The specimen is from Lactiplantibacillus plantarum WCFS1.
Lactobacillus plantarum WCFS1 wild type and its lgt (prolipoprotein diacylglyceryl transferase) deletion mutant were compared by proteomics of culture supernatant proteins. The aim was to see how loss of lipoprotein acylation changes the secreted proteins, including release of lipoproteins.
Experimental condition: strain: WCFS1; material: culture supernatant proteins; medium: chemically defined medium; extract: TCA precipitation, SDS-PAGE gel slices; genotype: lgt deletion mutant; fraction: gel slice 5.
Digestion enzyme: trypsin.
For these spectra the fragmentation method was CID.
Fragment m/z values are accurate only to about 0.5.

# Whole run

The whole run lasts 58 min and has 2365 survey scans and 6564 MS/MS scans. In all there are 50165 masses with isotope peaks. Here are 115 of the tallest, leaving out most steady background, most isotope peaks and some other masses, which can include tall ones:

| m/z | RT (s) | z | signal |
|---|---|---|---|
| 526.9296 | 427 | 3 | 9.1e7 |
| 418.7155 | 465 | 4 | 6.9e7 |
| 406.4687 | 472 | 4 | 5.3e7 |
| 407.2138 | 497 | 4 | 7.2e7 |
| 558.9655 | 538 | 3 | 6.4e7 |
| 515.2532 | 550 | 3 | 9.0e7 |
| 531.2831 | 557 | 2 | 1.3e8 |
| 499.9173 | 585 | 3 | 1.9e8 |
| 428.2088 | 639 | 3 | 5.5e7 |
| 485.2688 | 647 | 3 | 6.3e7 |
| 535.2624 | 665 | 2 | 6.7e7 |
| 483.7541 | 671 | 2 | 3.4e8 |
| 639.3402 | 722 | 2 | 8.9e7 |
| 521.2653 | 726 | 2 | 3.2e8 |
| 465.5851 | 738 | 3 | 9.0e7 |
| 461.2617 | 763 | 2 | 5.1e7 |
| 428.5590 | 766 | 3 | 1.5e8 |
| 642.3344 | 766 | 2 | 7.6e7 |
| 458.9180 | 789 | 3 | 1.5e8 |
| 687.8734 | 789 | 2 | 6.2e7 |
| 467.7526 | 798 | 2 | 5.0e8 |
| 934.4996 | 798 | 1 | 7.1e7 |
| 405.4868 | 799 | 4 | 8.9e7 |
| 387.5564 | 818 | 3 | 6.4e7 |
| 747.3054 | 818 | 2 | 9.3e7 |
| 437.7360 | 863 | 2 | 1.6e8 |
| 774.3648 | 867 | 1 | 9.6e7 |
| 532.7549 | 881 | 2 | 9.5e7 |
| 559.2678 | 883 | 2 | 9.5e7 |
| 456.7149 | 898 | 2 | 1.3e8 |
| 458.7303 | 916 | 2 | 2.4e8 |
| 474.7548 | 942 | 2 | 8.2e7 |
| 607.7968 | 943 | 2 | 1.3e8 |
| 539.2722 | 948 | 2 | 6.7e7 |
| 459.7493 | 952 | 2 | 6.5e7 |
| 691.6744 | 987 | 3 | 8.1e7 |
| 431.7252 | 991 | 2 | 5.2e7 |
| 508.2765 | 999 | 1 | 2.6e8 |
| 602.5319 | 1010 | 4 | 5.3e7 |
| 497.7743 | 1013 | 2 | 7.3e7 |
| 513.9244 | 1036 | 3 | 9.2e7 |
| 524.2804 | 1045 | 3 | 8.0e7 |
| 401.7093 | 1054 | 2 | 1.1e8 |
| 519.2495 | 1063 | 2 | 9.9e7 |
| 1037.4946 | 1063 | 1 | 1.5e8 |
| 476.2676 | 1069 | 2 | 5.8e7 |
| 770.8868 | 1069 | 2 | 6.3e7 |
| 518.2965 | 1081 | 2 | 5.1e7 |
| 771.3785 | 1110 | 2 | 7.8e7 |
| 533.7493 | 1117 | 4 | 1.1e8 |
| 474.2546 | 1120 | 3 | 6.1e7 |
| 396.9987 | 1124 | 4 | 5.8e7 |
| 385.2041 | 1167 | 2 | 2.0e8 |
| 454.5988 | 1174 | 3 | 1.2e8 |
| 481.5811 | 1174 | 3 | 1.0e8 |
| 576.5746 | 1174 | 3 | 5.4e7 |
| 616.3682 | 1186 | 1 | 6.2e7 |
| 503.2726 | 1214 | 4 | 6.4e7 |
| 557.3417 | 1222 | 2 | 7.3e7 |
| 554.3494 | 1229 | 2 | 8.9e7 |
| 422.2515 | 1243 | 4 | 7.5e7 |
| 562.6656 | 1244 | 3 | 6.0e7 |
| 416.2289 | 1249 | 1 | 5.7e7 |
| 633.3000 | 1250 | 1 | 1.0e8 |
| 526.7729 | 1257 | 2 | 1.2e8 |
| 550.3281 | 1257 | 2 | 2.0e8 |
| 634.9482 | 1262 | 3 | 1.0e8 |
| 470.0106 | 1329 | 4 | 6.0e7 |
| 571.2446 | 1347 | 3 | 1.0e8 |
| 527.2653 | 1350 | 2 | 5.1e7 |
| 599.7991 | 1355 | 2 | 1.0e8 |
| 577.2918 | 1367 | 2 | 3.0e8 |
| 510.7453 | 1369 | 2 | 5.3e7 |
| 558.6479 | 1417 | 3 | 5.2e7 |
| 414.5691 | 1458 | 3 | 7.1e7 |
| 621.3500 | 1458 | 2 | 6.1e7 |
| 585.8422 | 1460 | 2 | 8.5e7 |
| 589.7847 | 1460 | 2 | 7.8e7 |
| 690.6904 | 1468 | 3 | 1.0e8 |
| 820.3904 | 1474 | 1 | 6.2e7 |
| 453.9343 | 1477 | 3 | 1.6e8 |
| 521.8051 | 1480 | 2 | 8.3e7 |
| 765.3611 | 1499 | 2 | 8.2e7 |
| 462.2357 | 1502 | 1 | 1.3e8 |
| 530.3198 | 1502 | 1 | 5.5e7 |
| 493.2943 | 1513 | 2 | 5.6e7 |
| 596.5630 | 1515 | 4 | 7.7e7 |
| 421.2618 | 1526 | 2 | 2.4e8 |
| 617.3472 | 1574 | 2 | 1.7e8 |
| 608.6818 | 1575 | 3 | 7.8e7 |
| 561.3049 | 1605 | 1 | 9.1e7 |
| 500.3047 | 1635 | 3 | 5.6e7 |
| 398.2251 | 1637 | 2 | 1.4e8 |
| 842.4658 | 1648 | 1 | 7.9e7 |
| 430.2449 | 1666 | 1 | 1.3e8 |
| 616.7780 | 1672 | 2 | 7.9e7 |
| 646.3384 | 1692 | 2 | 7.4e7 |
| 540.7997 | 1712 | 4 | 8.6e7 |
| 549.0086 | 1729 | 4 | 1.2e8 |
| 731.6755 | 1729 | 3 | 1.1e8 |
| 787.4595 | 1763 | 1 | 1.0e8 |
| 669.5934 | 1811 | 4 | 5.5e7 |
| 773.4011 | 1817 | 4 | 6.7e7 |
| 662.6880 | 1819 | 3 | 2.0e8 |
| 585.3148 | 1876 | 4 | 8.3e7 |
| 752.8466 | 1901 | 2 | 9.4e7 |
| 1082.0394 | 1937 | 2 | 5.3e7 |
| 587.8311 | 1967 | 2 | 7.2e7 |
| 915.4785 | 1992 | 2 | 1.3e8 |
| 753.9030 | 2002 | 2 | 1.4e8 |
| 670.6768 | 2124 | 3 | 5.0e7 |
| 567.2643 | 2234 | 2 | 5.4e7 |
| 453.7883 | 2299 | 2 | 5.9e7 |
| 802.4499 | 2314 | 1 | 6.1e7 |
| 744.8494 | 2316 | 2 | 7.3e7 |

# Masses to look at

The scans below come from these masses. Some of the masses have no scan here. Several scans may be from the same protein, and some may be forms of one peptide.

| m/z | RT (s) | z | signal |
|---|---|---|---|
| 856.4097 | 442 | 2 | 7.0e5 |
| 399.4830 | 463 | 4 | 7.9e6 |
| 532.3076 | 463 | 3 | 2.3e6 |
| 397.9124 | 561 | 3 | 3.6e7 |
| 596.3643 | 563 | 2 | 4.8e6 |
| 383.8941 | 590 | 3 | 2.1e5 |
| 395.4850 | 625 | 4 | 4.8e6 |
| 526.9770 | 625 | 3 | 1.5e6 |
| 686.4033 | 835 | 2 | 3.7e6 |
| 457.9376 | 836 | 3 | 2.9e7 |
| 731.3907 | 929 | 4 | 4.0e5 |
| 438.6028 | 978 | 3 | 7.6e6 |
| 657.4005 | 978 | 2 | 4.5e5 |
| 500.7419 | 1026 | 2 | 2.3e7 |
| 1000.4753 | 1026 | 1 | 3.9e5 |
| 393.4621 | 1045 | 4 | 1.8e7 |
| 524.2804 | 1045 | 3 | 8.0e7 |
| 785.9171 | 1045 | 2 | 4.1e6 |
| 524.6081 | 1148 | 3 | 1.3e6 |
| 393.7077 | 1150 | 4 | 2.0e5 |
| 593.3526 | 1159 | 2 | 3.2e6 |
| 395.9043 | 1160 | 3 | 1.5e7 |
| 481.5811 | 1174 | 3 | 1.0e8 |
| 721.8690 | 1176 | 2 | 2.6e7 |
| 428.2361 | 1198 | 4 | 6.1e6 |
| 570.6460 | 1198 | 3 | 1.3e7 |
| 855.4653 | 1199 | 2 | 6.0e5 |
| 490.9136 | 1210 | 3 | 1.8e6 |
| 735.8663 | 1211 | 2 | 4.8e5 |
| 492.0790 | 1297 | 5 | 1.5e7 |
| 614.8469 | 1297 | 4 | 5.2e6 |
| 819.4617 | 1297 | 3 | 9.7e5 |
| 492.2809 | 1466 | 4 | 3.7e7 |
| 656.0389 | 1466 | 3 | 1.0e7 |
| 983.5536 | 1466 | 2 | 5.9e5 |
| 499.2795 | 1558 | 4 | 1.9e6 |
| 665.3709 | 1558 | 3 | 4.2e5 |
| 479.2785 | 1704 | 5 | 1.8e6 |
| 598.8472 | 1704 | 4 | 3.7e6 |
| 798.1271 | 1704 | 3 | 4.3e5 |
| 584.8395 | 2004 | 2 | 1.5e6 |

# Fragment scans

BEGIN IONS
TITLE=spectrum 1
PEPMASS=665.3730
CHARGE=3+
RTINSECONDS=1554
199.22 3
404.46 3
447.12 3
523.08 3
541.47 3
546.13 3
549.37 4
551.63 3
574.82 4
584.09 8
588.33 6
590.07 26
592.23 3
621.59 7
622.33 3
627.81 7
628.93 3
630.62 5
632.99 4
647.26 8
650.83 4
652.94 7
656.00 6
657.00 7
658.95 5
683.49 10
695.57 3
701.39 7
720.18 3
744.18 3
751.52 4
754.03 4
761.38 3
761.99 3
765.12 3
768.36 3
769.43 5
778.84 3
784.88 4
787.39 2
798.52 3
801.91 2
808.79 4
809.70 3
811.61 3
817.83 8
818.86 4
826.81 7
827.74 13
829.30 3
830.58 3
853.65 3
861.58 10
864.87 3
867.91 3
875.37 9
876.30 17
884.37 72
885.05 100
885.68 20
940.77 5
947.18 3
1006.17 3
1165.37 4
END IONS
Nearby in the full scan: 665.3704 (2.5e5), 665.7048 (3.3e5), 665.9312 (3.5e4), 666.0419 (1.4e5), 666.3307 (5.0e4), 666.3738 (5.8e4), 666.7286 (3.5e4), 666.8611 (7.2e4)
Suggested sequence: LIDS[Formyl]GDHIASQKIGAIVTK (highly likely)
Fragment matches:
- 588.33: y6
- 701.39: y7 +I
- 769.43: y15(2+)
- 884.37: y17(2+) +DS[Formyl]
- 590.07: y17(3+)
- 647.26: b12(2+)
- 811.61: y8-H2O
- 875.37: y17-H2O(2+)
- 876.30: y17-NH3(2+)
- 584.09: y17-H2O(3+)
- 861.58: b8-H2O
- 199.22: a2
- 683.49: y13(2+) or y7-H2O

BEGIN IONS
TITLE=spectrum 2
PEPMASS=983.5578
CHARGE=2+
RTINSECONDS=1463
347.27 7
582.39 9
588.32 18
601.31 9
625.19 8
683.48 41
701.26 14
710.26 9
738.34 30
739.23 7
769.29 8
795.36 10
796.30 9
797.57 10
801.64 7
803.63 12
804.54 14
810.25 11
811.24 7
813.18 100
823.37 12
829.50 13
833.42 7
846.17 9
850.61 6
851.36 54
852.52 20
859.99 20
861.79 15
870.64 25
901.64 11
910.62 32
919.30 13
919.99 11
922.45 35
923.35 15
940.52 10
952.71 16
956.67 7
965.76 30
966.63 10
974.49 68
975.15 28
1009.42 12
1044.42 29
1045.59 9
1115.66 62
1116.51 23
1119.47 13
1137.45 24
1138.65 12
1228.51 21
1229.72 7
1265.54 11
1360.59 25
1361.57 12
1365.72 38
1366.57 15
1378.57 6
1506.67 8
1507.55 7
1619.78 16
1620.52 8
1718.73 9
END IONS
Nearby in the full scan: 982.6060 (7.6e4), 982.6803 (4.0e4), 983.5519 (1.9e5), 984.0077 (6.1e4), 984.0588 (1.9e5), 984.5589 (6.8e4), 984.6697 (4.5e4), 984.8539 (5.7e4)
Relative to scan 1, this peptide measures about 28.00 Da lighter. Recurring here: that scan's y6, y7 and y15(2+). Shifted by that mass, divided by the ion's charge: that scan's y17(2+) to 870.64.
Suggested sequence: LIDSGDHIASQKIGAIVTK (almost certain)
Fragment matches:
- 347.27: y3 +VTK
- 588.32: y6 +GAI
- 701.26: y7 +I
- 829.50: y8 +K
- 1044.42: y10 +SQ
- 1115.66: y11 +A
- 1365.72: y13 +HI
- 683.48: y13(2+)
- 769.29: y15(2+) +GD
- 813.18: y16(2+) +S
- 870.64: y17(2+) +D
- 601.31: b6
- 738.34: b7 +H
- 851.36: b8 +I
- 922.45: b9 +A
- 1009.42: b10 +S
- 1137.45: b11 +Q
- 1265.54: b12 +K
- 1378.57: b13 +I
- 1506.67: b15 +GA
- 1619.78: b16 +I
- 1718.73: b17 +V
- 859.99: b17(2+)
- 910.62: b18(2+) +T
- 940.52: y9-NH3
- 833.42: b8-H2O
- 1119.47: b11-H2O
- 1360.59: b13-H2O
- 710.26: a7
- 823.37: a8
- 974.49: parent-H2O(2+)
- 739.23: b7+i
- 852.52: b8+i
- 923.35: b9+i
- 1045.59: y10+i
- 1116.51: y11+i
- 1361.57: b13-H2O+i
- 1366.57: y13+i
- 1507.55: b15+i

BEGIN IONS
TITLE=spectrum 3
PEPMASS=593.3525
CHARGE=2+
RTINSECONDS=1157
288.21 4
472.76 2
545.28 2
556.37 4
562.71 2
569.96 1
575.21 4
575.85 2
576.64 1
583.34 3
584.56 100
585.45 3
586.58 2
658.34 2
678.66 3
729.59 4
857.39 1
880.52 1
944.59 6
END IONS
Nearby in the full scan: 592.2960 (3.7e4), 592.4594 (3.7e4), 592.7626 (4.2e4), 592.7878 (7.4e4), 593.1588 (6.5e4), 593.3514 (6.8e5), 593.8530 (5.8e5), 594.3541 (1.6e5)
Suggested sequence: QLSKAIQELR (about even); alternatively QISKAIQELR (about even)
The I/L forms fit the peaks equally well.
Fragment matches, assuming the first:
- 288.21: y2 +LR
- 545.28: y4 +QE
- 658.34: y5 +I
- 729.59: y6 +A
- 944.59: y8 +SK
- 472.76: y8(2+)
- 880.52: b8-H2O
- 584.56: parent-H2O(2+)

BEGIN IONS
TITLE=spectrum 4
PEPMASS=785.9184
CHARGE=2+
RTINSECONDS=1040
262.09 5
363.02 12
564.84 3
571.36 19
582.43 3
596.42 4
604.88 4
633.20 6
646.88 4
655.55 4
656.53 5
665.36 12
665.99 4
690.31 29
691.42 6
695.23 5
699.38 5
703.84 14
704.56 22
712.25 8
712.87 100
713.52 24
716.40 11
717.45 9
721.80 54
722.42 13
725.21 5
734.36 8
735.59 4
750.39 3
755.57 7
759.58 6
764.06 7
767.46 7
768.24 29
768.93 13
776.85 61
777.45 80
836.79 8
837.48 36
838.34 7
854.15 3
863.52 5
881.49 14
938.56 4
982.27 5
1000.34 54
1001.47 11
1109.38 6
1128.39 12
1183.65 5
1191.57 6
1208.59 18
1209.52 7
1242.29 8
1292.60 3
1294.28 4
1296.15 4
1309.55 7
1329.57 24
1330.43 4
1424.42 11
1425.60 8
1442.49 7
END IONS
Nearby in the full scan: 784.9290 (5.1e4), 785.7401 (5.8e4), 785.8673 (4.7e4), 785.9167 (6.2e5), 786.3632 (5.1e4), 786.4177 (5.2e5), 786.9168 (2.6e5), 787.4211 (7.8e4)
Suggested sequence: KLSNKYFGGNVTDK (almost certain)
Fragment matches:
- 262.09: y2 +DK
- 363.02: y3 +T
- 633.20: y6 +GNV
- 690.31: y7 +G
- 837.48: y8 +F
- 1000.34: y9 +Y
- 1128.39: y10 +K
- 564.84: y10(2+)
- 1329.57: y12 +SN
- 665.36: y12(2+)
- 721.80: y13(2+) +L
- 571.36: b5
- 734.36: b6 +Y
- 881.49: b7 +F
- 938.56: b8 +G
- 1109.38: b10 +GN
- 1208.59: b11 +V
- 1309.55: b12 +T
- 982.27: y9-H2O
- 716.40: b6-H2O
- 863.52: b7-H2O
- 1191.57: b11-NH3
- 1292.60: b12-NH3
- 712.87: b13(2+) or y13-H2O(2+)
- 776.85: parent-H2O(2+)
- 691.42: y7+i
- 838.34: y8+i
- 1001.47: y9+i
- 1209.52: b11+i
- 1330.43: y12+i

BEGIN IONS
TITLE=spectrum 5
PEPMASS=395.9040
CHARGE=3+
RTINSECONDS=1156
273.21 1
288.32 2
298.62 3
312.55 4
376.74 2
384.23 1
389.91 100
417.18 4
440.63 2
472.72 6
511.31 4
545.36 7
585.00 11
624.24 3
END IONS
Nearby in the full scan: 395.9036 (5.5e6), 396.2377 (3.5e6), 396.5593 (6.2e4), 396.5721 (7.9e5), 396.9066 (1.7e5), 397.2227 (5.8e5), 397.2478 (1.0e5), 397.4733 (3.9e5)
Suggested sequence: QLSKAIQELR (about even); alternatively QISKAIQELR (about even)
The I/L forms fit the peaks equally well.
Fragment matches, assuming the first:
- 288.32: y2 +LR
- 417.18: y3 +E
- 545.36: y4 +Q
- 472.72: y8(2+)
- 511.31: b5-NH3
- 389.91: parent-H2O(3+)

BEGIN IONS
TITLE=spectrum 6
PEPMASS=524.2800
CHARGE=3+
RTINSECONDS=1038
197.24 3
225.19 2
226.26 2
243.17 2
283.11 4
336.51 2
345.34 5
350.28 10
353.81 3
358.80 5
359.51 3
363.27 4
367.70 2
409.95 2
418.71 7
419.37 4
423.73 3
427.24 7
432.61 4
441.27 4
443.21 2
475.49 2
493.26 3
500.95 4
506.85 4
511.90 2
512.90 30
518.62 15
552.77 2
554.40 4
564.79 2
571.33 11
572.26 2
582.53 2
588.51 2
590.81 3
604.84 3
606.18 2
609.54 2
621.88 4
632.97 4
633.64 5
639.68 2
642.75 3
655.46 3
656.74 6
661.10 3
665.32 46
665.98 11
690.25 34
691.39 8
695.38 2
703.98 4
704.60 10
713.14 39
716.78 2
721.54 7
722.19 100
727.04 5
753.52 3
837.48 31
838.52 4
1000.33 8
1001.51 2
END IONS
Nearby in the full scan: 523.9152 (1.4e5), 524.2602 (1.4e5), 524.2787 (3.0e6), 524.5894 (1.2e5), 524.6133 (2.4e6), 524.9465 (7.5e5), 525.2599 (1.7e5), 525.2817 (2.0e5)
The same neutral mass as scan 4, in a different charge state and at about the same time. Shared peaks include scan 4's b5, y3, y7, y8, y9, y10(2+), y12(2+) and y13(2+).
Suggested sequence: KLSNKYFGGNVTDK (almost certain)
Fragment matches:
- 363.27: y3 +TDK
- 690.25: y7
- 837.48: y8 +F
- 419.37: y8(2+)
- 1000.33: y9 +Y
- 500.95: y9(2+)
- 564.79: y10(2+) +K
- 621.88: y11(2+) +N
- 665.32: y12(2+) +S
- 722.19: y13(2+) +L
- 443.21: b4
- 571.33: b5 +K
- 441.27: b7(2+) +YF
- 604.84: b11(2+)
- 655.46: b12(2+) +T
- 713.14: b13(2+) +D
- 225.19: b2-NH3
- 518.62: parent-H2O(3+)
- 572.26: b5+i
- 691.39: y7+i
- 838.52: y8+i
- 1001.51: y9+i

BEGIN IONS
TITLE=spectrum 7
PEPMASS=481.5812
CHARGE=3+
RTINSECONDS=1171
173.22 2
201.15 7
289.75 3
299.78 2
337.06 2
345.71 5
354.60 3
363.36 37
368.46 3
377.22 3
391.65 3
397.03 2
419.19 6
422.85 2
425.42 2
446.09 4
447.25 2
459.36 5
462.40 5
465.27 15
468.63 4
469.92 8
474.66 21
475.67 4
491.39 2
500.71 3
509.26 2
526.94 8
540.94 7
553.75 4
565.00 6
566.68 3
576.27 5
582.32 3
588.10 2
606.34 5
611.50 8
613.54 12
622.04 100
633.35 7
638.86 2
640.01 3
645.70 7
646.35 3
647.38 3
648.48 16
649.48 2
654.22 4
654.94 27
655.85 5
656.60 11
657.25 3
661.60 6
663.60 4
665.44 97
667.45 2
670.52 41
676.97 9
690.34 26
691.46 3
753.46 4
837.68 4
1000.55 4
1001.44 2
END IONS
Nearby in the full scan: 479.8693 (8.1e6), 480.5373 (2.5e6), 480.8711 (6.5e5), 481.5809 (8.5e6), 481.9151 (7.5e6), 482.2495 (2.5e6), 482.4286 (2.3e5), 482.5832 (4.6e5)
Against scan 6, the neutral mass is about 128.10 Da lighter. Shared peaks include scan 6's y3, y7, y8(2+), y9, y9(2+), y10(2+), y11(2+) and y12(2+). Shifted by that mass, divided by the ion's charge: that scan's b11(2+) to 540.94 (b10(2+) here).
Suggested sequence: LSNKYFGGNVTDK (almost certain)
Fragment matches:
- 363.36: y3 +TDK
- 462.40: y4 +V
- 576.27: y5 +N
- 633.35: y6 +G
- 690.34: y7 +G
- 345.71: y7(2+)
- 419.19: y8(2+) +F
- 1000.55: y9 +Y
- 500.71: y9(2+)
- 565.00: y10(2+) +K
- 622.04: y11(2+) +N
- 665.44: y12(2+) +S
- 201.15: b2 +LS
- 606.34: b5 +NKY
- 753.46: b6 +F
- 540.94: b10(2+)
- 613.54: y11-NH3(2+)
- 656.60: y12-H2O(2+)
- 691.46: y7+i
- 1001.44: y9+i

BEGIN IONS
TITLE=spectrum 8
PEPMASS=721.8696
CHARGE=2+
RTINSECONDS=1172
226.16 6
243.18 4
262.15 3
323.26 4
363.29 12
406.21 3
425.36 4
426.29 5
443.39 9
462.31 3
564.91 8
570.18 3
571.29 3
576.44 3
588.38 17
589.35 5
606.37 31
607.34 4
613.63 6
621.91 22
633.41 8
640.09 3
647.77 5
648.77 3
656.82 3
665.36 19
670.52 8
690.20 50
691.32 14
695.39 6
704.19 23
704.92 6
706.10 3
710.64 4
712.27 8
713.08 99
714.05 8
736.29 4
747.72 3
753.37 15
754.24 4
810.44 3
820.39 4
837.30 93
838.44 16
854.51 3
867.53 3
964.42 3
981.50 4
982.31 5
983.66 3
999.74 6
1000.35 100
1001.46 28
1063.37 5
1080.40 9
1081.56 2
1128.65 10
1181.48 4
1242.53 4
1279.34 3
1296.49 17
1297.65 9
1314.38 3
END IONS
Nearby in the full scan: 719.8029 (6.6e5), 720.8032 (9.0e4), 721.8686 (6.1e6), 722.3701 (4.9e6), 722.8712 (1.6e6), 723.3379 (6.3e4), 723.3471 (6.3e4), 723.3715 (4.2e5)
Same neutral mass as scan 7, at another charge and at about the same time. Recurring here: that scan's y4, y5, y6, y7, y9, y10(2+), y11(2+) and y12(2+).
Suggested sequence: LSNKYFGGNVTDK (almost certain)
Fragment matches:
- 262.15: y2 +DK
- 363.29: y3 +T
- 462.31: y4 +V
- 576.44: y5 +N
- 633.41: y6 +G
- 690.20: y7 +G
- 837.30: y8 +F
- 1000.35: y9 +Y
- 1128.65: y10 +K
- 564.91: y10(2+)
- 1242.53: y11 +N
- 621.91: y11(2+)
- 665.36: y12(2+) +S
- 443.39: b4
- 606.37: b5 +Y
- 753.37: b6 +F
- 810.44: b7 +G
- 867.53: b8 +G
- 981.50: b9 +N
- 1080.40: b10 +V
- 1181.48: b11 +T
- 1296.49: b12 +D
- 820.39: y8-NH3
- 982.31: y9-H2O
- 426.29: b4-NH3
- 588.38: b5-H2O
- 736.29: b6-NH3
- 964.42: b9-NH3
- 1063.37: b10-NH3
- 713.08: parent-H2O(2+)
- 607.34: b5+i
- 691.32: y7+i
- 754.24: b6+i
- 838.44: y8+i
- 1001.46: y9+i
- 1081.56: b10+i
- 1297.65: b12+i

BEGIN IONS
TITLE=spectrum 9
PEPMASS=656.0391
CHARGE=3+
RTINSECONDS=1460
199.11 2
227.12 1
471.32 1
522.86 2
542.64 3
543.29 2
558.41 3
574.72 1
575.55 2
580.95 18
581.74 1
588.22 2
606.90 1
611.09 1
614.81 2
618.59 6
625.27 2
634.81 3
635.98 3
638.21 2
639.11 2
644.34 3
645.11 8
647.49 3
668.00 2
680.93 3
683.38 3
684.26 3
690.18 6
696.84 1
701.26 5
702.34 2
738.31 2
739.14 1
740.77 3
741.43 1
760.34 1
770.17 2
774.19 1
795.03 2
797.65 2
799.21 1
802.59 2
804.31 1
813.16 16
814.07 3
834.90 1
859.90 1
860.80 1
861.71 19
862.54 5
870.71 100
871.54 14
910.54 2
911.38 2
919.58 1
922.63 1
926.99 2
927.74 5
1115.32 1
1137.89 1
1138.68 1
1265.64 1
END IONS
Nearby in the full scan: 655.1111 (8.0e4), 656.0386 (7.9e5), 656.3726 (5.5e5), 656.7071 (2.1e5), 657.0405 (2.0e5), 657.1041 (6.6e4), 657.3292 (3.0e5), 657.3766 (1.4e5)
Same neutral mass as scan 2, at another charge and at about the same time. The peaks in common include that scan's y6, y7, y16(2+) and y17(2+).
Suggested sequence: LIDSGDHIASQKIGAIVTK (almost certain)
Fragment matches:
- 588.22: y6
- 701.26: y7 +I
- 522.86: y10(2+) +SQK
- 558.41: y11(2+) +A
- 813.16: y16(2+)
- 542.64: y16(3+)
- 870.71: y17(2+) +D
- 580.95: y17(3+)
- 926.99: y18(2+) +I
- 618.59: y18(3+)
- 690.18: b13(2+)
- 861.71: y17-H2O(2+)
- 680.93: b13-H2O(2+)
- 702.34: y7+i

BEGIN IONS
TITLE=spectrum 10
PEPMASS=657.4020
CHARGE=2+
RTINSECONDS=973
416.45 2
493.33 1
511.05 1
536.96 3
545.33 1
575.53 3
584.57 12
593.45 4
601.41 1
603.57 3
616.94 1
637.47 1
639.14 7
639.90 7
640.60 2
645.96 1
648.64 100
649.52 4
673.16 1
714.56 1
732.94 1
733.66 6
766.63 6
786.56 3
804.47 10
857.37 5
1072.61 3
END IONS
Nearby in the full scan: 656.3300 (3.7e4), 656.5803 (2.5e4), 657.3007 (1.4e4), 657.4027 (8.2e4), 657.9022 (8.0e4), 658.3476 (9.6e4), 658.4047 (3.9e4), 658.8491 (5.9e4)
Suggested sequence: QISKAIQELRK (almost certain)
Fragment matches:
- 416.45: y3 +LRK
- 545.33: y4 +E
- 786.56: y6 +IQ
- 857.37: y7 +A
- 1072.61: y9 +SK
- 536.96: y9(2+)
- 593.45: y10(2+) +I
- 584.57: b10(2+) or y10-H2O(2+)
- 648.64: parent-H2O(2+)

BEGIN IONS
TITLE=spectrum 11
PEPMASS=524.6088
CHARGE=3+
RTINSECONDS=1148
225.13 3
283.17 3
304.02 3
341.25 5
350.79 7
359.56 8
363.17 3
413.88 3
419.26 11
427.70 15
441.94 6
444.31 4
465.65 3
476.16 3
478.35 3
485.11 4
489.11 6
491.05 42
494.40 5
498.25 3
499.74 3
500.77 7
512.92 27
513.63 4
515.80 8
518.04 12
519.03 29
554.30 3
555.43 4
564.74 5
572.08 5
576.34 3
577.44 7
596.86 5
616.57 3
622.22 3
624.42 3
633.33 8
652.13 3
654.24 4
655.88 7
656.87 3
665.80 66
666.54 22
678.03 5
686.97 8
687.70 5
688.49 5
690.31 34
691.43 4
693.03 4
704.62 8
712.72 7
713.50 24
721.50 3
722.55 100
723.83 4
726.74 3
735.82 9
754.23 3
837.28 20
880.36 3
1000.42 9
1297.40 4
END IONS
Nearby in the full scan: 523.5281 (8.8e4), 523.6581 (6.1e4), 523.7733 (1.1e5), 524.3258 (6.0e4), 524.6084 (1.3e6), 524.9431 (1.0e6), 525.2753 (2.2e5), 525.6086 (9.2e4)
Compared with scan 4, the neutral mass is about 0.98 Da heavier. Shared peaks include that scan's y3, y6, y7, y8, y9, y10(2+) and y12(2+).
Suggested sequence: KLSN[Deamidated]KYFGGNVTDK (almost certain)
Fragment matches:
- 363.17: y3 +TDK
- 576.34: y5 +NV
- 633.33: y6 +G
- 690.31: y7 +G
- 837.28: y8 +F
- 419.26: y8(2+)
- 1000.42: y9 +Y
- 500.77: y9(2+)
- 564.74: y10(2+) +K
- 622.22: y11(2+) +N[Deamidated]
- 665.80: y12(2+) +S
- 722.55: y13(2+) +L
- 441.94: b7(2+)
- 655.88: b12(2+)
- 225.13: b2-NH3
- 554.30: b5-H2O
- 713.50: b13(2+) or y13-H2O(2+)
- 691.43: y7+i

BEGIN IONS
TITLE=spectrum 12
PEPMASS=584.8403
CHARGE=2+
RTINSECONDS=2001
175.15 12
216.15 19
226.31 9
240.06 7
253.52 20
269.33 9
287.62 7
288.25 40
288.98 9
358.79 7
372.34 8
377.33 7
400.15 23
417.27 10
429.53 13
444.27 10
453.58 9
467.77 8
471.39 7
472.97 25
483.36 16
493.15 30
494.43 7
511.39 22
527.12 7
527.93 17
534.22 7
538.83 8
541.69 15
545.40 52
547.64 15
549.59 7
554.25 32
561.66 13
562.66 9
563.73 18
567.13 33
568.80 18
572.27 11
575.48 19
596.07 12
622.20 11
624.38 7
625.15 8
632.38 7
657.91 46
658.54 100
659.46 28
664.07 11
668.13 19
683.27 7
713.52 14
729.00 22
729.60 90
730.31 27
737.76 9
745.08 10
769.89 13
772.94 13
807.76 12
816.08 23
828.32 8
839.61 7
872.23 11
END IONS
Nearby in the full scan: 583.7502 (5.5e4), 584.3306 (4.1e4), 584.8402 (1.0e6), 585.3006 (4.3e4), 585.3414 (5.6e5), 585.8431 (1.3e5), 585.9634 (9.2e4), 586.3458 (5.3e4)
Suggested sequence: [Gln->pyro-Glu]-QLSKAIQELR (about even); alternatively [Gln->pyro-Glu]-QISKAIQELR (about even)
The I/L forms fit the peaks equally well.
Fragment matches, assuming the first:
- 175.15: y1 +R
- 288.25: y2 +L
- 417.27: y3 +E
- 545.40: y4 +Q
- 658.54: y5 +I
- 729.60: y6 +A
- 429.53: y7(2+) +K
- 472.97: y8(2+) +S
- 511.39: b5
- 624.38: b6 +I
- 839.61: y7-H2O
- 494.43: b5-NH3
- 659.46: y5+i

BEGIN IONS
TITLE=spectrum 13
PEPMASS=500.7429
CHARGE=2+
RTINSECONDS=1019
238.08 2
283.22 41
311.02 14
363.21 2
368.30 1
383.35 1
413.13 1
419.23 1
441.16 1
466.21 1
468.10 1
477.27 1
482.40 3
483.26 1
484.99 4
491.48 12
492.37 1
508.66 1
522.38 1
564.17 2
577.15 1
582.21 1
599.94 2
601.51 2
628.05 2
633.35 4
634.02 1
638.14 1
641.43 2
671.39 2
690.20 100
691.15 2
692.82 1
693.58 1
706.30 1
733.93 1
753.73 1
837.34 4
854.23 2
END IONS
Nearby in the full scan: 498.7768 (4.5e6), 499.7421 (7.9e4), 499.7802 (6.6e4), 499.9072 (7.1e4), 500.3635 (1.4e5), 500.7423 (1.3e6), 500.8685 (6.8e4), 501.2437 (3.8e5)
Relative to scan 7, this peptide measures about 442.25 Da lighter. The peaks in common include that scan's y6 and y7. Shifted by that mass: scan 7's b6 to 311.02 (b2 here).
Suggested sequence: YFGGNVTDK (almost certain)
Fragment matches:
- 633.35: y6
- 690.20: y7 +G
- 311.02: b2 +YF
- 283.22: a2
- 491.48: parent-H2O(2+)
- 691.15: y7+i

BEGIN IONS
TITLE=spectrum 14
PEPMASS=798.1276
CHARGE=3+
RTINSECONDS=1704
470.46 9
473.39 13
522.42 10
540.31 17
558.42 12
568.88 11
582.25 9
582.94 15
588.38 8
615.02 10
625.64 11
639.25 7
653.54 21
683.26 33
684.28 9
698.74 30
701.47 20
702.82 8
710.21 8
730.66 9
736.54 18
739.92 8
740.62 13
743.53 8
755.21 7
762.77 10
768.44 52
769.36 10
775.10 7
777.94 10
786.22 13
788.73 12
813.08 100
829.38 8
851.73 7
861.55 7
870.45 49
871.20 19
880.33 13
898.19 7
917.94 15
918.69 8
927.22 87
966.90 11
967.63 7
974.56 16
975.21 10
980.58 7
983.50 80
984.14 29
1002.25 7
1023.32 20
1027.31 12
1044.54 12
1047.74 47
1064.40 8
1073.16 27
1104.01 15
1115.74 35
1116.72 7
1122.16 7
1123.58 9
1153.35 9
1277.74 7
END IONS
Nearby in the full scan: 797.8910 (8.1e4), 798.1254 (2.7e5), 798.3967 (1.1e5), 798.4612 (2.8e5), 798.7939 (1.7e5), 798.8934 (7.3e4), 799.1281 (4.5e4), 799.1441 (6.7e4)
Compared with scan 2, the neutral mass is about 426.26 Da heavier. Shared peaks include that scan's y6, y7, y10, y11, y13(2+), y16(2+) and y17(2+). Moved by the same mass, divided by the ion's charge: that scan's b8 to 1277.74 (b12 here), b17(2+) to 1073.16 (b21(2+) here), b18(2+) to 1123.58 (b22(2+) here).
Suggested sequence: ANIKLIDSGDHIASQKIGAIVTK (almost certain)
Fragment matches:
- 588.38: y6
- 701.47: y7 +I
- 1044.54: y10 +SQK
- 1115.74: y11 +A
- 558.42: y11(2+)
- 615.02: y12(2+) +I
- 683.26: y13(2+) +H
- 813.08: y16(2+) +SGD
- 870.45: y17(2+) +D
- 927.22: y18(2+) +I
- 983.50: y19(2+) +L
- 1047.74: y20(2+) +K
- 1104.01: y21(2+) +I
- 540.31: b5
- 653.54: b6 +I
- 768.44: b7 +D
- 582.94: b11(2+)
- 1277.74: b12 +I
- 966.90: b19(2+)
- 1073.16: b21(2+) +IV
- 1123.58: b22(2+) +T
- 861.55: y17-H2O(2+)
- 1116.72: y11+i

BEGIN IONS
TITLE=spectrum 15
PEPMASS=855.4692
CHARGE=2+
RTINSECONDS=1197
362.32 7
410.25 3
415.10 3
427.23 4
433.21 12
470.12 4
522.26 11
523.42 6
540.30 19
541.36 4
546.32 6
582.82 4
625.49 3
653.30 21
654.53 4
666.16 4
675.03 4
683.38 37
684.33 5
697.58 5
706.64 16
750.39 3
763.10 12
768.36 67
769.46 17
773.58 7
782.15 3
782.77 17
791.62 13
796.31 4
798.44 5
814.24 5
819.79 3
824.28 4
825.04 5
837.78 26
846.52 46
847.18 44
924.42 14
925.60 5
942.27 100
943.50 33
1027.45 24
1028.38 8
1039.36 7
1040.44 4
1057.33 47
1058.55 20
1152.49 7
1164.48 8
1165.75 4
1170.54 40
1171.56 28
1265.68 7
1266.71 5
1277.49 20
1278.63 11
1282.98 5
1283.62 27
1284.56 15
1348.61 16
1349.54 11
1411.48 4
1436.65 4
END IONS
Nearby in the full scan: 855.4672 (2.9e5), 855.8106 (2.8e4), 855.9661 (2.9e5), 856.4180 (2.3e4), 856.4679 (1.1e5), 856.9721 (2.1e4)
Compared with scan 14, the neutral mass is about 682.44 Da lighter. The peaks in common include that scan's b5, b6, b7 and b12. Moved by the same mass, divided by the ion's charge: that scan's y11 to 433.21 (y4 here), y20(2+) to 706.64 (y13(2+) here), y21(2+) to 763.10 (y14(2+) here).
Suggested sequence: ANIKLIDSGDHIASQK (almost certain)
Fragment matches:
- 433.21: y4
- 546.32: y5 +I
- 683.38: y6 +H
- 798.44: y7 +D
- 942.27: y9 +SG
- 1057.33: y10 +D
- 1170.54: y11 +I
- 1283.62: y12 +L
- 706.64: y13(2+) +K
- 763.10: y14(2+) +I
- 819.79: y15(2+) +N
- 427.23: b4
- 540.30: b5 +L
- 653.30: b6 +I
- 768.36: b7 +D
- 1027.45: b10 +SGD
- 1164.48: b11 +H
- 1277.49: b12 +I
- 1348.61: b13 +A
- 415.10: y4-H2O
- 924.42: y9-H2O
- 1039.36: y10-H2O
- 1152.49: y11-H2O
- 1265.68: y12-H2O
- 410.25: b4-NH3
- 522.26: b5-H2O
- 750.39: b7-H2O
- 625.49: a6
- 846.52: parent-H2O(2+)
- 847.18: parent-NH3(2+)
- 541.36: b5+i
- 684.33: y6+i
- 769.46: b7+i
- 925.60: y9-H2O+i
- 1028.38: b10+i
- 1171.56: y11+i
- 1266.71: y12-H2O+i
- 1278.63: b12+i
- 1284.56: y12+i
- 1349.54: b13+i

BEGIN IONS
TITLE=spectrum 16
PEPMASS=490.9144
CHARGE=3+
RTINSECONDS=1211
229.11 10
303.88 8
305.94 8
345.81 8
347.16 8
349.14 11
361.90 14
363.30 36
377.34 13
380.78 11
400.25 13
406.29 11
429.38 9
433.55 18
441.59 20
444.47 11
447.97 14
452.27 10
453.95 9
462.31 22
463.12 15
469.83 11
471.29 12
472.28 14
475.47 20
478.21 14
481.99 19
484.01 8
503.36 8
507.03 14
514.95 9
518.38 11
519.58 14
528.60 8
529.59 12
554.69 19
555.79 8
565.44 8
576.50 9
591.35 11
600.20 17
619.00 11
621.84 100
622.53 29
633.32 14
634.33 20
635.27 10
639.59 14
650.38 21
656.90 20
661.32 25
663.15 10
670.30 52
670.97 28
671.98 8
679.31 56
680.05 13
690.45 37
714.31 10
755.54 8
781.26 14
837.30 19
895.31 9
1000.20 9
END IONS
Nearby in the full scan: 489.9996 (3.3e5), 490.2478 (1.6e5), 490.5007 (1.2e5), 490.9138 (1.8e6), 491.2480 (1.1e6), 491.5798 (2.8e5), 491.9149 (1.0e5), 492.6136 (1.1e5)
Compared with scan 8, the neutral mass is about 28.00 Da heavier. The peaks in common include that scan's y3, y4, y5, y6, y7, y8 and y11(2+). Shifted by that mass, divided by the ion's charge: that scan's b4 to 471.29, b5 to 634.33, b6 to 781.26, b8 to 895.31, y12(2+) to 679.31.
Suggested sequence: LS[Formyl]NKYFGGNVTDK (highly likely)
Fragment matches:
- 363.30: y3 +TDK
- 462.31: y4 +V
- 576.50: y5 +N
- 633.32: y6 +G
- 690.45: y7 +G
- 345.81: y7(2+)
- 837.30: y8 +F
- 621.84: y11(2+) +NKY
- 679.31: y12(2+) +S[Formyl]
- 229.11: b2 +LS[Formyl]
- 471.29: b4 +NK
- 634.33: b5 +Y
- 781.26: b6 +F
- 895.31: b8 +GG
- 554.69: b10(2+) +NV
- 663.15: b12(2+) +TD
- 670.30: y12-H2O(2+)
- 635.27: b5+i

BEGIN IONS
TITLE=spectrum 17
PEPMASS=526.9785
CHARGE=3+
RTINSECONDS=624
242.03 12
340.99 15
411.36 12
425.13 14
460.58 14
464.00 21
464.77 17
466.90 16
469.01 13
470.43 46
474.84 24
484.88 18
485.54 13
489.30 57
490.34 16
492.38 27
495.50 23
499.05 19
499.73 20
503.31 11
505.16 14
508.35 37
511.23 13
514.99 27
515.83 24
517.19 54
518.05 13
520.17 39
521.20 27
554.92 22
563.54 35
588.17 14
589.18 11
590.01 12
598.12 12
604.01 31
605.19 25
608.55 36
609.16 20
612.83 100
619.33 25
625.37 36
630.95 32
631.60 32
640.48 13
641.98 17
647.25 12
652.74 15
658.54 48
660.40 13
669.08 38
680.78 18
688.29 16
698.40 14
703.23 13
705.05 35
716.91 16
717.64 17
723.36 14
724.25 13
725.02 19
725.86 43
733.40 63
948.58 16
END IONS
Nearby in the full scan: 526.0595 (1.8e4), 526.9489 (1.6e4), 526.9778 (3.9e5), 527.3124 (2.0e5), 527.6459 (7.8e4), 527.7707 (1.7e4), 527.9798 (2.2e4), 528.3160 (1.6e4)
Suggested sequence: IGAIVTKQHPKMQK (almost certain)
Fragment matches:
- 631.60: y5
- 563.54: y9(2+)
- 612.83: y10(2+) +V
- 705.05: y12(2+) +AI
- 470.43: y12(3+)
- 733.40: y13(2+) +G
- 489.30: y13(3+)
- 242.03: b3 +IGA
- 948.58: b9
- 474.84: b9(2+)
- 716.91: b13(2+)

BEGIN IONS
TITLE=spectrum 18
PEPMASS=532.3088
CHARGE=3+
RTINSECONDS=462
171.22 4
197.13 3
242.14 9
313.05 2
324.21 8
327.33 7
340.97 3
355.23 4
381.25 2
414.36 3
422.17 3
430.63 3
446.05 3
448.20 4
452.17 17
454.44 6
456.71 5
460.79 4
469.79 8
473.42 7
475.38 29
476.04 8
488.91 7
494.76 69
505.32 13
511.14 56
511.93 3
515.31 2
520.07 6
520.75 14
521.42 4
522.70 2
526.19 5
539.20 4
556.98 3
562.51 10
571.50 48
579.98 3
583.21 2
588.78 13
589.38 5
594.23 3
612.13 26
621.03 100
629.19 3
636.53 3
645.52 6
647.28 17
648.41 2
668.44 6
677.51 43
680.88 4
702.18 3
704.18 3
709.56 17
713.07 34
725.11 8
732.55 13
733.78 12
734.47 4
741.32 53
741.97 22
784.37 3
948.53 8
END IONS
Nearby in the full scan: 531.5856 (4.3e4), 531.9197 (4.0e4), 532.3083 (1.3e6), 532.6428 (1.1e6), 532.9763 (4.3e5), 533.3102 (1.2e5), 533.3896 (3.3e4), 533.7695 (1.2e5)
Against scan 17, the neutral mass is about 15.99 Da heavier. The peaks in common include scan 17's b3 and b9. Shifted by that mass, divided by the ion's charge: scan 17's b13(2+) to 725.11, y5 to 647.28, y9(2+) to 571.50, y10(2+) to 621.03, y12(2+) to 713.07.
Suggested sequence: IGAIVTKQHPKM[Oxidation]QK (almost certain)
Fragment matches:
- 422.17: y3 +M[Oxidation]QK
- 647.28: y5 +PK
- 784.37: y6 +H
- 456.71: y7(2+) +Q
- 520.75: y8(2+) +K
- 571.50: y9(2+) +T
- 621.03: y10(2+) +V
- 677.51: y11(2+) +I
- 452.17: y11(3+)
- 713.07: y12(2+) +A
- 741.32: y13(2+) +G
- 494.76: y13(3+)
- 171.22: b2 +IG
- 242.14: b3 +A
- 355.23: b4 +I
- 454.44: b5 +V
- 948.53: b9
- 725.11: b13(2+)
- 562.51: y9-H2O(2+)
- 732.55: y13-H2O(2+)
- 612.13: y10-H2O(2+) or y10-NH3(2+)
- 648.41: y5+i

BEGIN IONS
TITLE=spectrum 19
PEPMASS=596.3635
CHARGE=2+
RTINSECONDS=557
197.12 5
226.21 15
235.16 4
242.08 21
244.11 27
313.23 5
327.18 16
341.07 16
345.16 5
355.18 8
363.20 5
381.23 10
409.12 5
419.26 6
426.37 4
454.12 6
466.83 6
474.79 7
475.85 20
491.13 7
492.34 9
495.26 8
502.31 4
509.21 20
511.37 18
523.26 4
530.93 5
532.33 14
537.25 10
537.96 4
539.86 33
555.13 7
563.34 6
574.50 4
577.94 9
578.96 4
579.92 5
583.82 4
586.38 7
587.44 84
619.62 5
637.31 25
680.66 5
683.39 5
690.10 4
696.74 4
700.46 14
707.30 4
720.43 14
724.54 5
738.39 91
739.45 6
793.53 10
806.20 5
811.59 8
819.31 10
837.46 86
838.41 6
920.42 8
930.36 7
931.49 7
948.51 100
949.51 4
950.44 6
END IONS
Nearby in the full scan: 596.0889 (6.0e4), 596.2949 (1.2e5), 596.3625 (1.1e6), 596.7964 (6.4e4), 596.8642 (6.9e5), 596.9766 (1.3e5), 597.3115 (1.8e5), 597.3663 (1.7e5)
Against scan 17, this peptide measures about 387.20 Da lighter. Recurring here: that scan's b3 and b9. Moved by the same mass, divided by the ion's charge: scan 17's y5 to 244.11 (y2 here), y10(2+) to 419.26 (y7(2+) here), y12(2+) to 511.37 (y9(2+) here), y13(2+) to 539.86 (y10(2+) here).
Suggested sequence: IGAIVTKQHPK (almost certain)
Fragment matches:
- 244.11: y2 +PK
- 381.23: y3 +H
- 509.21: y4 +Q
- 637.31: y5 +K
- 738.39: y6 +T
- 837.46: y7 +V
- 419.26: y7(2+)
- 950.44: y8 +I
- 475.85: y8(2+)
- 511.37: y9(2+) +A
- 539.86: y10(2+) +G
- 242.08: b3 +IGA
- 355.18: b4 +I
- 683.39: b7 +VTK
- 811.59: b8 +Q
- 948.51: b9 +H
- 363.20: y3-H2O
- 491.13: y4-H2O
- 720.43: y6-H2O
- 537.25: b6-H2O
- 793.53: b8-H2O
- 327.18: a4
- 587.44: parent-H2O(2+)
- 739.45: y6+i
- 838.41: y7+i
- 949.51: b9+i

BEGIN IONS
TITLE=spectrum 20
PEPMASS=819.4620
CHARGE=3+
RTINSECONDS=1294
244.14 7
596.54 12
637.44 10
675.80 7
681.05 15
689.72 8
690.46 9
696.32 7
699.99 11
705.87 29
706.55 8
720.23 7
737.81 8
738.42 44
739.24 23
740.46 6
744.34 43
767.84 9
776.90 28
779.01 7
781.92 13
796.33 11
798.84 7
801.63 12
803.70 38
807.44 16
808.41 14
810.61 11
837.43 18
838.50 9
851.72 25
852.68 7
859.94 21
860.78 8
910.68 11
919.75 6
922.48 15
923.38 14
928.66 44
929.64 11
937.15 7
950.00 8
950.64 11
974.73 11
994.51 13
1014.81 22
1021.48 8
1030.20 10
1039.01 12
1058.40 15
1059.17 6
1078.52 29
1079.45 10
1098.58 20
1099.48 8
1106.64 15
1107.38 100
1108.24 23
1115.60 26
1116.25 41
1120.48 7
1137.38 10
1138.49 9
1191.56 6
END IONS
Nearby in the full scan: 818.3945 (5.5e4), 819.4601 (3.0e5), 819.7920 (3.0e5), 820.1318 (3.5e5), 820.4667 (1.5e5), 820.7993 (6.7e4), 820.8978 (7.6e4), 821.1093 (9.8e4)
Compared with scan 2, the neutral mass is about 490.26 Da heavier. Recurring here: that scan's b9, b11 and b18(2+). Moved by the same mass, divided by the ion's charge: that scan's y3 to 837.43 (y7 here), y6 to 1078.52 (y10 here), y7 to 1191.56 (y11 here), y13(2+) to 928.66 (y17(2+) here), y15(2+) to 1014.81 (y19(2+) here).
Suggested sequence: LIDSGDHIASQKIGAIVTKQHPK (almost certain)
Fragment matches:
- 244.14: y2 +PK
- 637.44: y5 +KQH
- 837.43: y7 +VT
- 950.64: y8 +I
- 1021.48: y9 +A
- 1078.52: y10 +G
- 1191.56: y11 +I
- 596.54: y11(2+)
- 767.84: y14(2+) +SQK
- 803.70: y15(2+) +A
- 928.66: y17(2+) +HI
- 1014.81: y19(2+) +GD
- 1058.40: y20(2+) +S
- 705.87: y20(3+)
- 1115.60: y21(2+) +D
- 744.34: y21(3+)
- 781.92: y22(3+) +I
- 922.48: b9
- 1137.38: b11 +SQ
- 810.61: b16(2+)
- 910.68: b18(2+) +VT
- 974.73: b19(2+) +K
- 1039.01: b20(2+) +Q
- 1107.38: b21(2+) +H
- 919.75: y17-H2O(2+)
- 1120.48: b11-NH3
- 681.05: b13-H2O(2+)
- 801.63: b16-H2O(2+)
- 738.42: y6 or b7
- 859.94: b17(2+) or y16(2+)
- 838.50: y7+i
- 1079.45: y10+i
- 1138.49: b11+i

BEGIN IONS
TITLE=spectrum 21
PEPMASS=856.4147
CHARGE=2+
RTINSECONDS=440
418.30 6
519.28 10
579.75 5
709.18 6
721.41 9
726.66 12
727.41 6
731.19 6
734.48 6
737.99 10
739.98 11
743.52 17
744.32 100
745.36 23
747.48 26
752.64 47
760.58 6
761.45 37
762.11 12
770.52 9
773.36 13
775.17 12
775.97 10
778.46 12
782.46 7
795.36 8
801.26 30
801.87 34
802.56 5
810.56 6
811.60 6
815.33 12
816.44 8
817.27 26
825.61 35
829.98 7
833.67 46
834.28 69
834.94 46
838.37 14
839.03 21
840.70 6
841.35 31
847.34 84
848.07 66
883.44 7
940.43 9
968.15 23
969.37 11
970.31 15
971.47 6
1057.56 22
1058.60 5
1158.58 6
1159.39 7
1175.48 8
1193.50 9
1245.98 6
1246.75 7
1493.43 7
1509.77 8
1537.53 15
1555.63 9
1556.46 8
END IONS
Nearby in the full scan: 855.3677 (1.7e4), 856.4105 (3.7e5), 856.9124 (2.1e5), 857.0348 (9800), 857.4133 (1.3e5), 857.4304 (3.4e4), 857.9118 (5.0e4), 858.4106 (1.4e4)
Suggested sequence: no reliable match

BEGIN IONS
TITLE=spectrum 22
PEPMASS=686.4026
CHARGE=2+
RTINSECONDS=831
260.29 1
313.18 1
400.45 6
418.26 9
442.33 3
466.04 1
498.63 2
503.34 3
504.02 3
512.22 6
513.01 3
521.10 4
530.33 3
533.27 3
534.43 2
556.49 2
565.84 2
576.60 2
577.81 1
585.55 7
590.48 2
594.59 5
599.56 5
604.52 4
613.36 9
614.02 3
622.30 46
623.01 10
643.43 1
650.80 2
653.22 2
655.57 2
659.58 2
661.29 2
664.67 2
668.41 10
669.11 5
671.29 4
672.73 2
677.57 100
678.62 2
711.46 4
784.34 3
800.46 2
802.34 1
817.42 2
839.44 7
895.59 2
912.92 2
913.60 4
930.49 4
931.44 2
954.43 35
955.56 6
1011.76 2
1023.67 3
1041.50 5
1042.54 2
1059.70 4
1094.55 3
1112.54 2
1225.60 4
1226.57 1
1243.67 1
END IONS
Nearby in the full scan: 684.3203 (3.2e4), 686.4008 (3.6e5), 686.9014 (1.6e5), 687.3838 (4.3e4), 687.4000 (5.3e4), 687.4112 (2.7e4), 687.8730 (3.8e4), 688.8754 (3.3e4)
Suggested sequence: AIQELRKDGTLK (almost certain)
Fragment matches:
- 418.26: y4
- 533.27: y5 +D
- 930.49: y8 +LRK
- 1059.70: y9 +E
- 530.33: y9(2+)
- 711.46: b6
- 839.44: b7 +K
- 954.43: b8 +D
- 1112.54: b10 +GT
- 1225.60: b11 +L
- 613.36: b11(2+)
- 1041.50: y9-H2O
- 1094.55: b10-H2O
- 677.57: parent-H2O(2+)
- 931.44: y8+i
- 955.56: b8+i
- 1226.57: b11+i

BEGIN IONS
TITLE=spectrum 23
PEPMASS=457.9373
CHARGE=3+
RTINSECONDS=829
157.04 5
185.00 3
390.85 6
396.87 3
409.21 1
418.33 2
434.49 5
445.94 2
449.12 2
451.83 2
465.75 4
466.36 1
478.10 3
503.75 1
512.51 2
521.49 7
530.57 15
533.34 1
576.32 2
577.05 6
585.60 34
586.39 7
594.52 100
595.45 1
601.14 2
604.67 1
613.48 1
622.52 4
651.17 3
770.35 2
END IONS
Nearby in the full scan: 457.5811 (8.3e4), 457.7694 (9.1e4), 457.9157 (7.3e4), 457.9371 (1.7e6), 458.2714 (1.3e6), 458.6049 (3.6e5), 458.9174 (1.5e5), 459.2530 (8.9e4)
Suggested sequence: AIQELRKDGTLK (almost certain)
Fragment matches:
- 418.33: y4
- 465.75: y8(2+)
- 530.57: y9(2+) +E
- 594.52: y10(2+) +Q
- 396.87: y10(3+)
- 651.17: y11(2+) +I
- 434.49: y11(3+)
- 185.00: b2 +AI
- 478.10: b8(2+)
- 521.49: y9-H2O(2+)
- 585.60: y10-H2O(2+)

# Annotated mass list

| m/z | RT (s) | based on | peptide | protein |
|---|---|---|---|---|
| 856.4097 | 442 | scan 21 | not assigned | - |
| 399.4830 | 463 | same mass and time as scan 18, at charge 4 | IGAIVTKQHPKM[Oxidation]QK | Cystine ABC transporter, substrate binding protein (F9UTB5) |
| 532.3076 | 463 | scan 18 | IGAIVTKQHPKM[Oxidation]QK | Cystine ABC transporter, substrate binding protein (F9UTB5) |
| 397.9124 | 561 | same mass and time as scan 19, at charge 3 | IGAIVTKQHPK | Cystine ABC transporter, substrate binding protein (F9UTB5) |
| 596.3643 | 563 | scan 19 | IGAIVTKQHPK | Cystine ABC transporter, substrate binding protein (F9UTB5) |
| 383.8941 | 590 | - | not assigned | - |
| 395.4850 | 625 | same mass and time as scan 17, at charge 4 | IGAIVTKQHPKMQK | Cystine ABC transporter, substrate binding protein (F9UTB5) |
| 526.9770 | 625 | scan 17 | IGAIVTKQHPKMQK | Cystine ABC transporter, substrate binding protein (F9UTB5) |
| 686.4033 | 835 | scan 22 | AIQELRKDGTLK | Cystine ABC transporter, substrate binding protein (F9UTB5) |
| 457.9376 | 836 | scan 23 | AIQELRKDGTLK | Cystine ABC transporter, substrate binding protein (F9UTB5) |
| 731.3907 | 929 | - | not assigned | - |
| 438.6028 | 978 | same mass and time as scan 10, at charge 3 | QISKAIQELRK | Cystine ABC transporter, substrate binding protein (F9UTB5) |
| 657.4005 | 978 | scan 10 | QISKAIQELRK | Cystine ABC transporter, substrate binding protein (F9UTB5) |
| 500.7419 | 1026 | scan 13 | YFGGNVTDK | Cystine ABC transporter, substrate binding protein (F9UTB5) |
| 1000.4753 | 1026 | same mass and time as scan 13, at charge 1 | YFGGNVTDK | Cystine ABC transporter, substrate binding protein (F9UTB5) |
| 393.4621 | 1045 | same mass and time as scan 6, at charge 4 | KLSNKYFGGNVTDK | Cystine ABC transporter, substrate binding protein (F9UTB5) |
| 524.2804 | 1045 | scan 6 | KLSNKYFGGNVTDK | Cystine ABC transporter, substrate binding protein (F9UTB5) |
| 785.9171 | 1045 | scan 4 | KLSNKYFGGNVTDK | Cystine ABC transporter, substrate binding protein (F9UTB5) |
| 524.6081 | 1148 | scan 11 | KLSN[Deamidated]KYFGGNVTDK | Cystine ABC transporter, substrate binding protein (F9UTB5) |
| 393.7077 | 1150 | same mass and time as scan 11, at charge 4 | KLSN[Deamidated]KYFGGNVTDK | Cystine ABC transporter, substrate binding protein (F9UTB5) |
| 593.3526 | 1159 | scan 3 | QLSKAIQELR (I or L uncertain) | Cystine ABC transporter, substrate binding protein (F9UTB5) |
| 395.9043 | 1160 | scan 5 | QLSKAIQELR (I or L uncertain) | Cystine ABC transporter, substrate binding protein (F9UTB5) |
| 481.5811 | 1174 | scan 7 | LSNKYFGGNVTDK | Cystine ABC transporter, substrate binding protein (F9UTB5) |
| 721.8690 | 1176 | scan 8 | LSNKYFGGNVTDK | Cystine ABC transporter, substrate binding protein (F9UTB5) |
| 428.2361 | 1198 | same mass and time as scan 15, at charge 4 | ANIKLIDSGDHIASQK | Cystine ABC transporter, substrate binding protein (F9UTB5) |
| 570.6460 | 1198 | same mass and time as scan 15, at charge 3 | ANIKLIDSGDHIASQK | Cystine ABC transporter, substrate binding protein (F9UTB5) |
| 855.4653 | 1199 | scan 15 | ANIKLIDSGDHIASQK | Cystine ABC transporter, substrate binding protein (F9UTB5) |
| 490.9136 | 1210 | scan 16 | LS[Formyl]NKYFGGNVTDK | Cystine ABC transporter, substrate binding protein (F9UTB5) |
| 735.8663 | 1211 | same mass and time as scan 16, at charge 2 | LS[Formyl]NKYFGGNVTDK | Cystine ABC transporter, substrate binding protein (F9UTB5) |
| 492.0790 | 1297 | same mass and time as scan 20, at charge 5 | LIDSGDHIASQKIGAIVTKQHPK | Cystine ABC transporter, substrate binding protein (F9UTB5) |
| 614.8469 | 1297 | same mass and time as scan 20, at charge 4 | LIDSGDHIASQKIGAIVTKQHPK | Cystine ABC transporter, substrate binding protein (F9UTB5) |
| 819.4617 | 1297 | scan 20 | LIDSGDHIASQKIGAIVTKQHPK | Cystine ABC transporter, substrate binding protein (F9UTB5) |
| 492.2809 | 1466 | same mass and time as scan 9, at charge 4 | LIDSGDHIASQKIGAIVTK | Cystine ABC transporter, substrate binding protein (F9UTB5) |
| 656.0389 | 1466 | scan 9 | LIDSGDHIASQKIGAIVTK | Cystine ABC transporter, substrate binding protein (F9UTB5) |
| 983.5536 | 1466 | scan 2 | LIDSGDHIASQKIGAIVTK | Cystine ABC transporter, substrate binding protein (F9UTB5) |
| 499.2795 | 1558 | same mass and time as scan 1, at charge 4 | LIDS[Formyl]GDHIASQKIGAIVTK | Cystine ABC transporter, substrate binding protein (F9UTB5) |
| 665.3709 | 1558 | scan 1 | LIDS[Formyl]GDHIASQKIGAIVTK | Cystine ABC transporter, substrate binding protein (F9UTB5) |
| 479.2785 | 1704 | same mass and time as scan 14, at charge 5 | ANIKLIDSGDHIASQKIGAIVTK | Cystine ABC transporter, substrate binding protein (F9UTB5) |
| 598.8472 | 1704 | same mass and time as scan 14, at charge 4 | ANIKLIDSGDHIASQKIGAIVTK | Cystine ABC transporter, substrate binding protein (F9UTB5) |
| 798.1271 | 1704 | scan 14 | ANIKLIDSGDHIASQKIGAIVTK | Cystine ABC transporter, substrate binding protein (F9UTB5) |
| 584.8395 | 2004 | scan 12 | [Gln->pyro-Glu]-QLSKAIQELR (I or L uncertain) | Cystine ABC transporter, substrate binding protein (F9UTB5) |

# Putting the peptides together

- Scans 1, 2, 3, 4, 5, 6, 7, 8, 9, 10, 11, 12, 13, 14, 15, 16, 17, 18, 19, 20, 22 and 23: 12 peptides of Cystine ABC transporter, substrate binding protein (lp_3209, F9UTB5). These scans cover residues 208-267 of its 267 residues.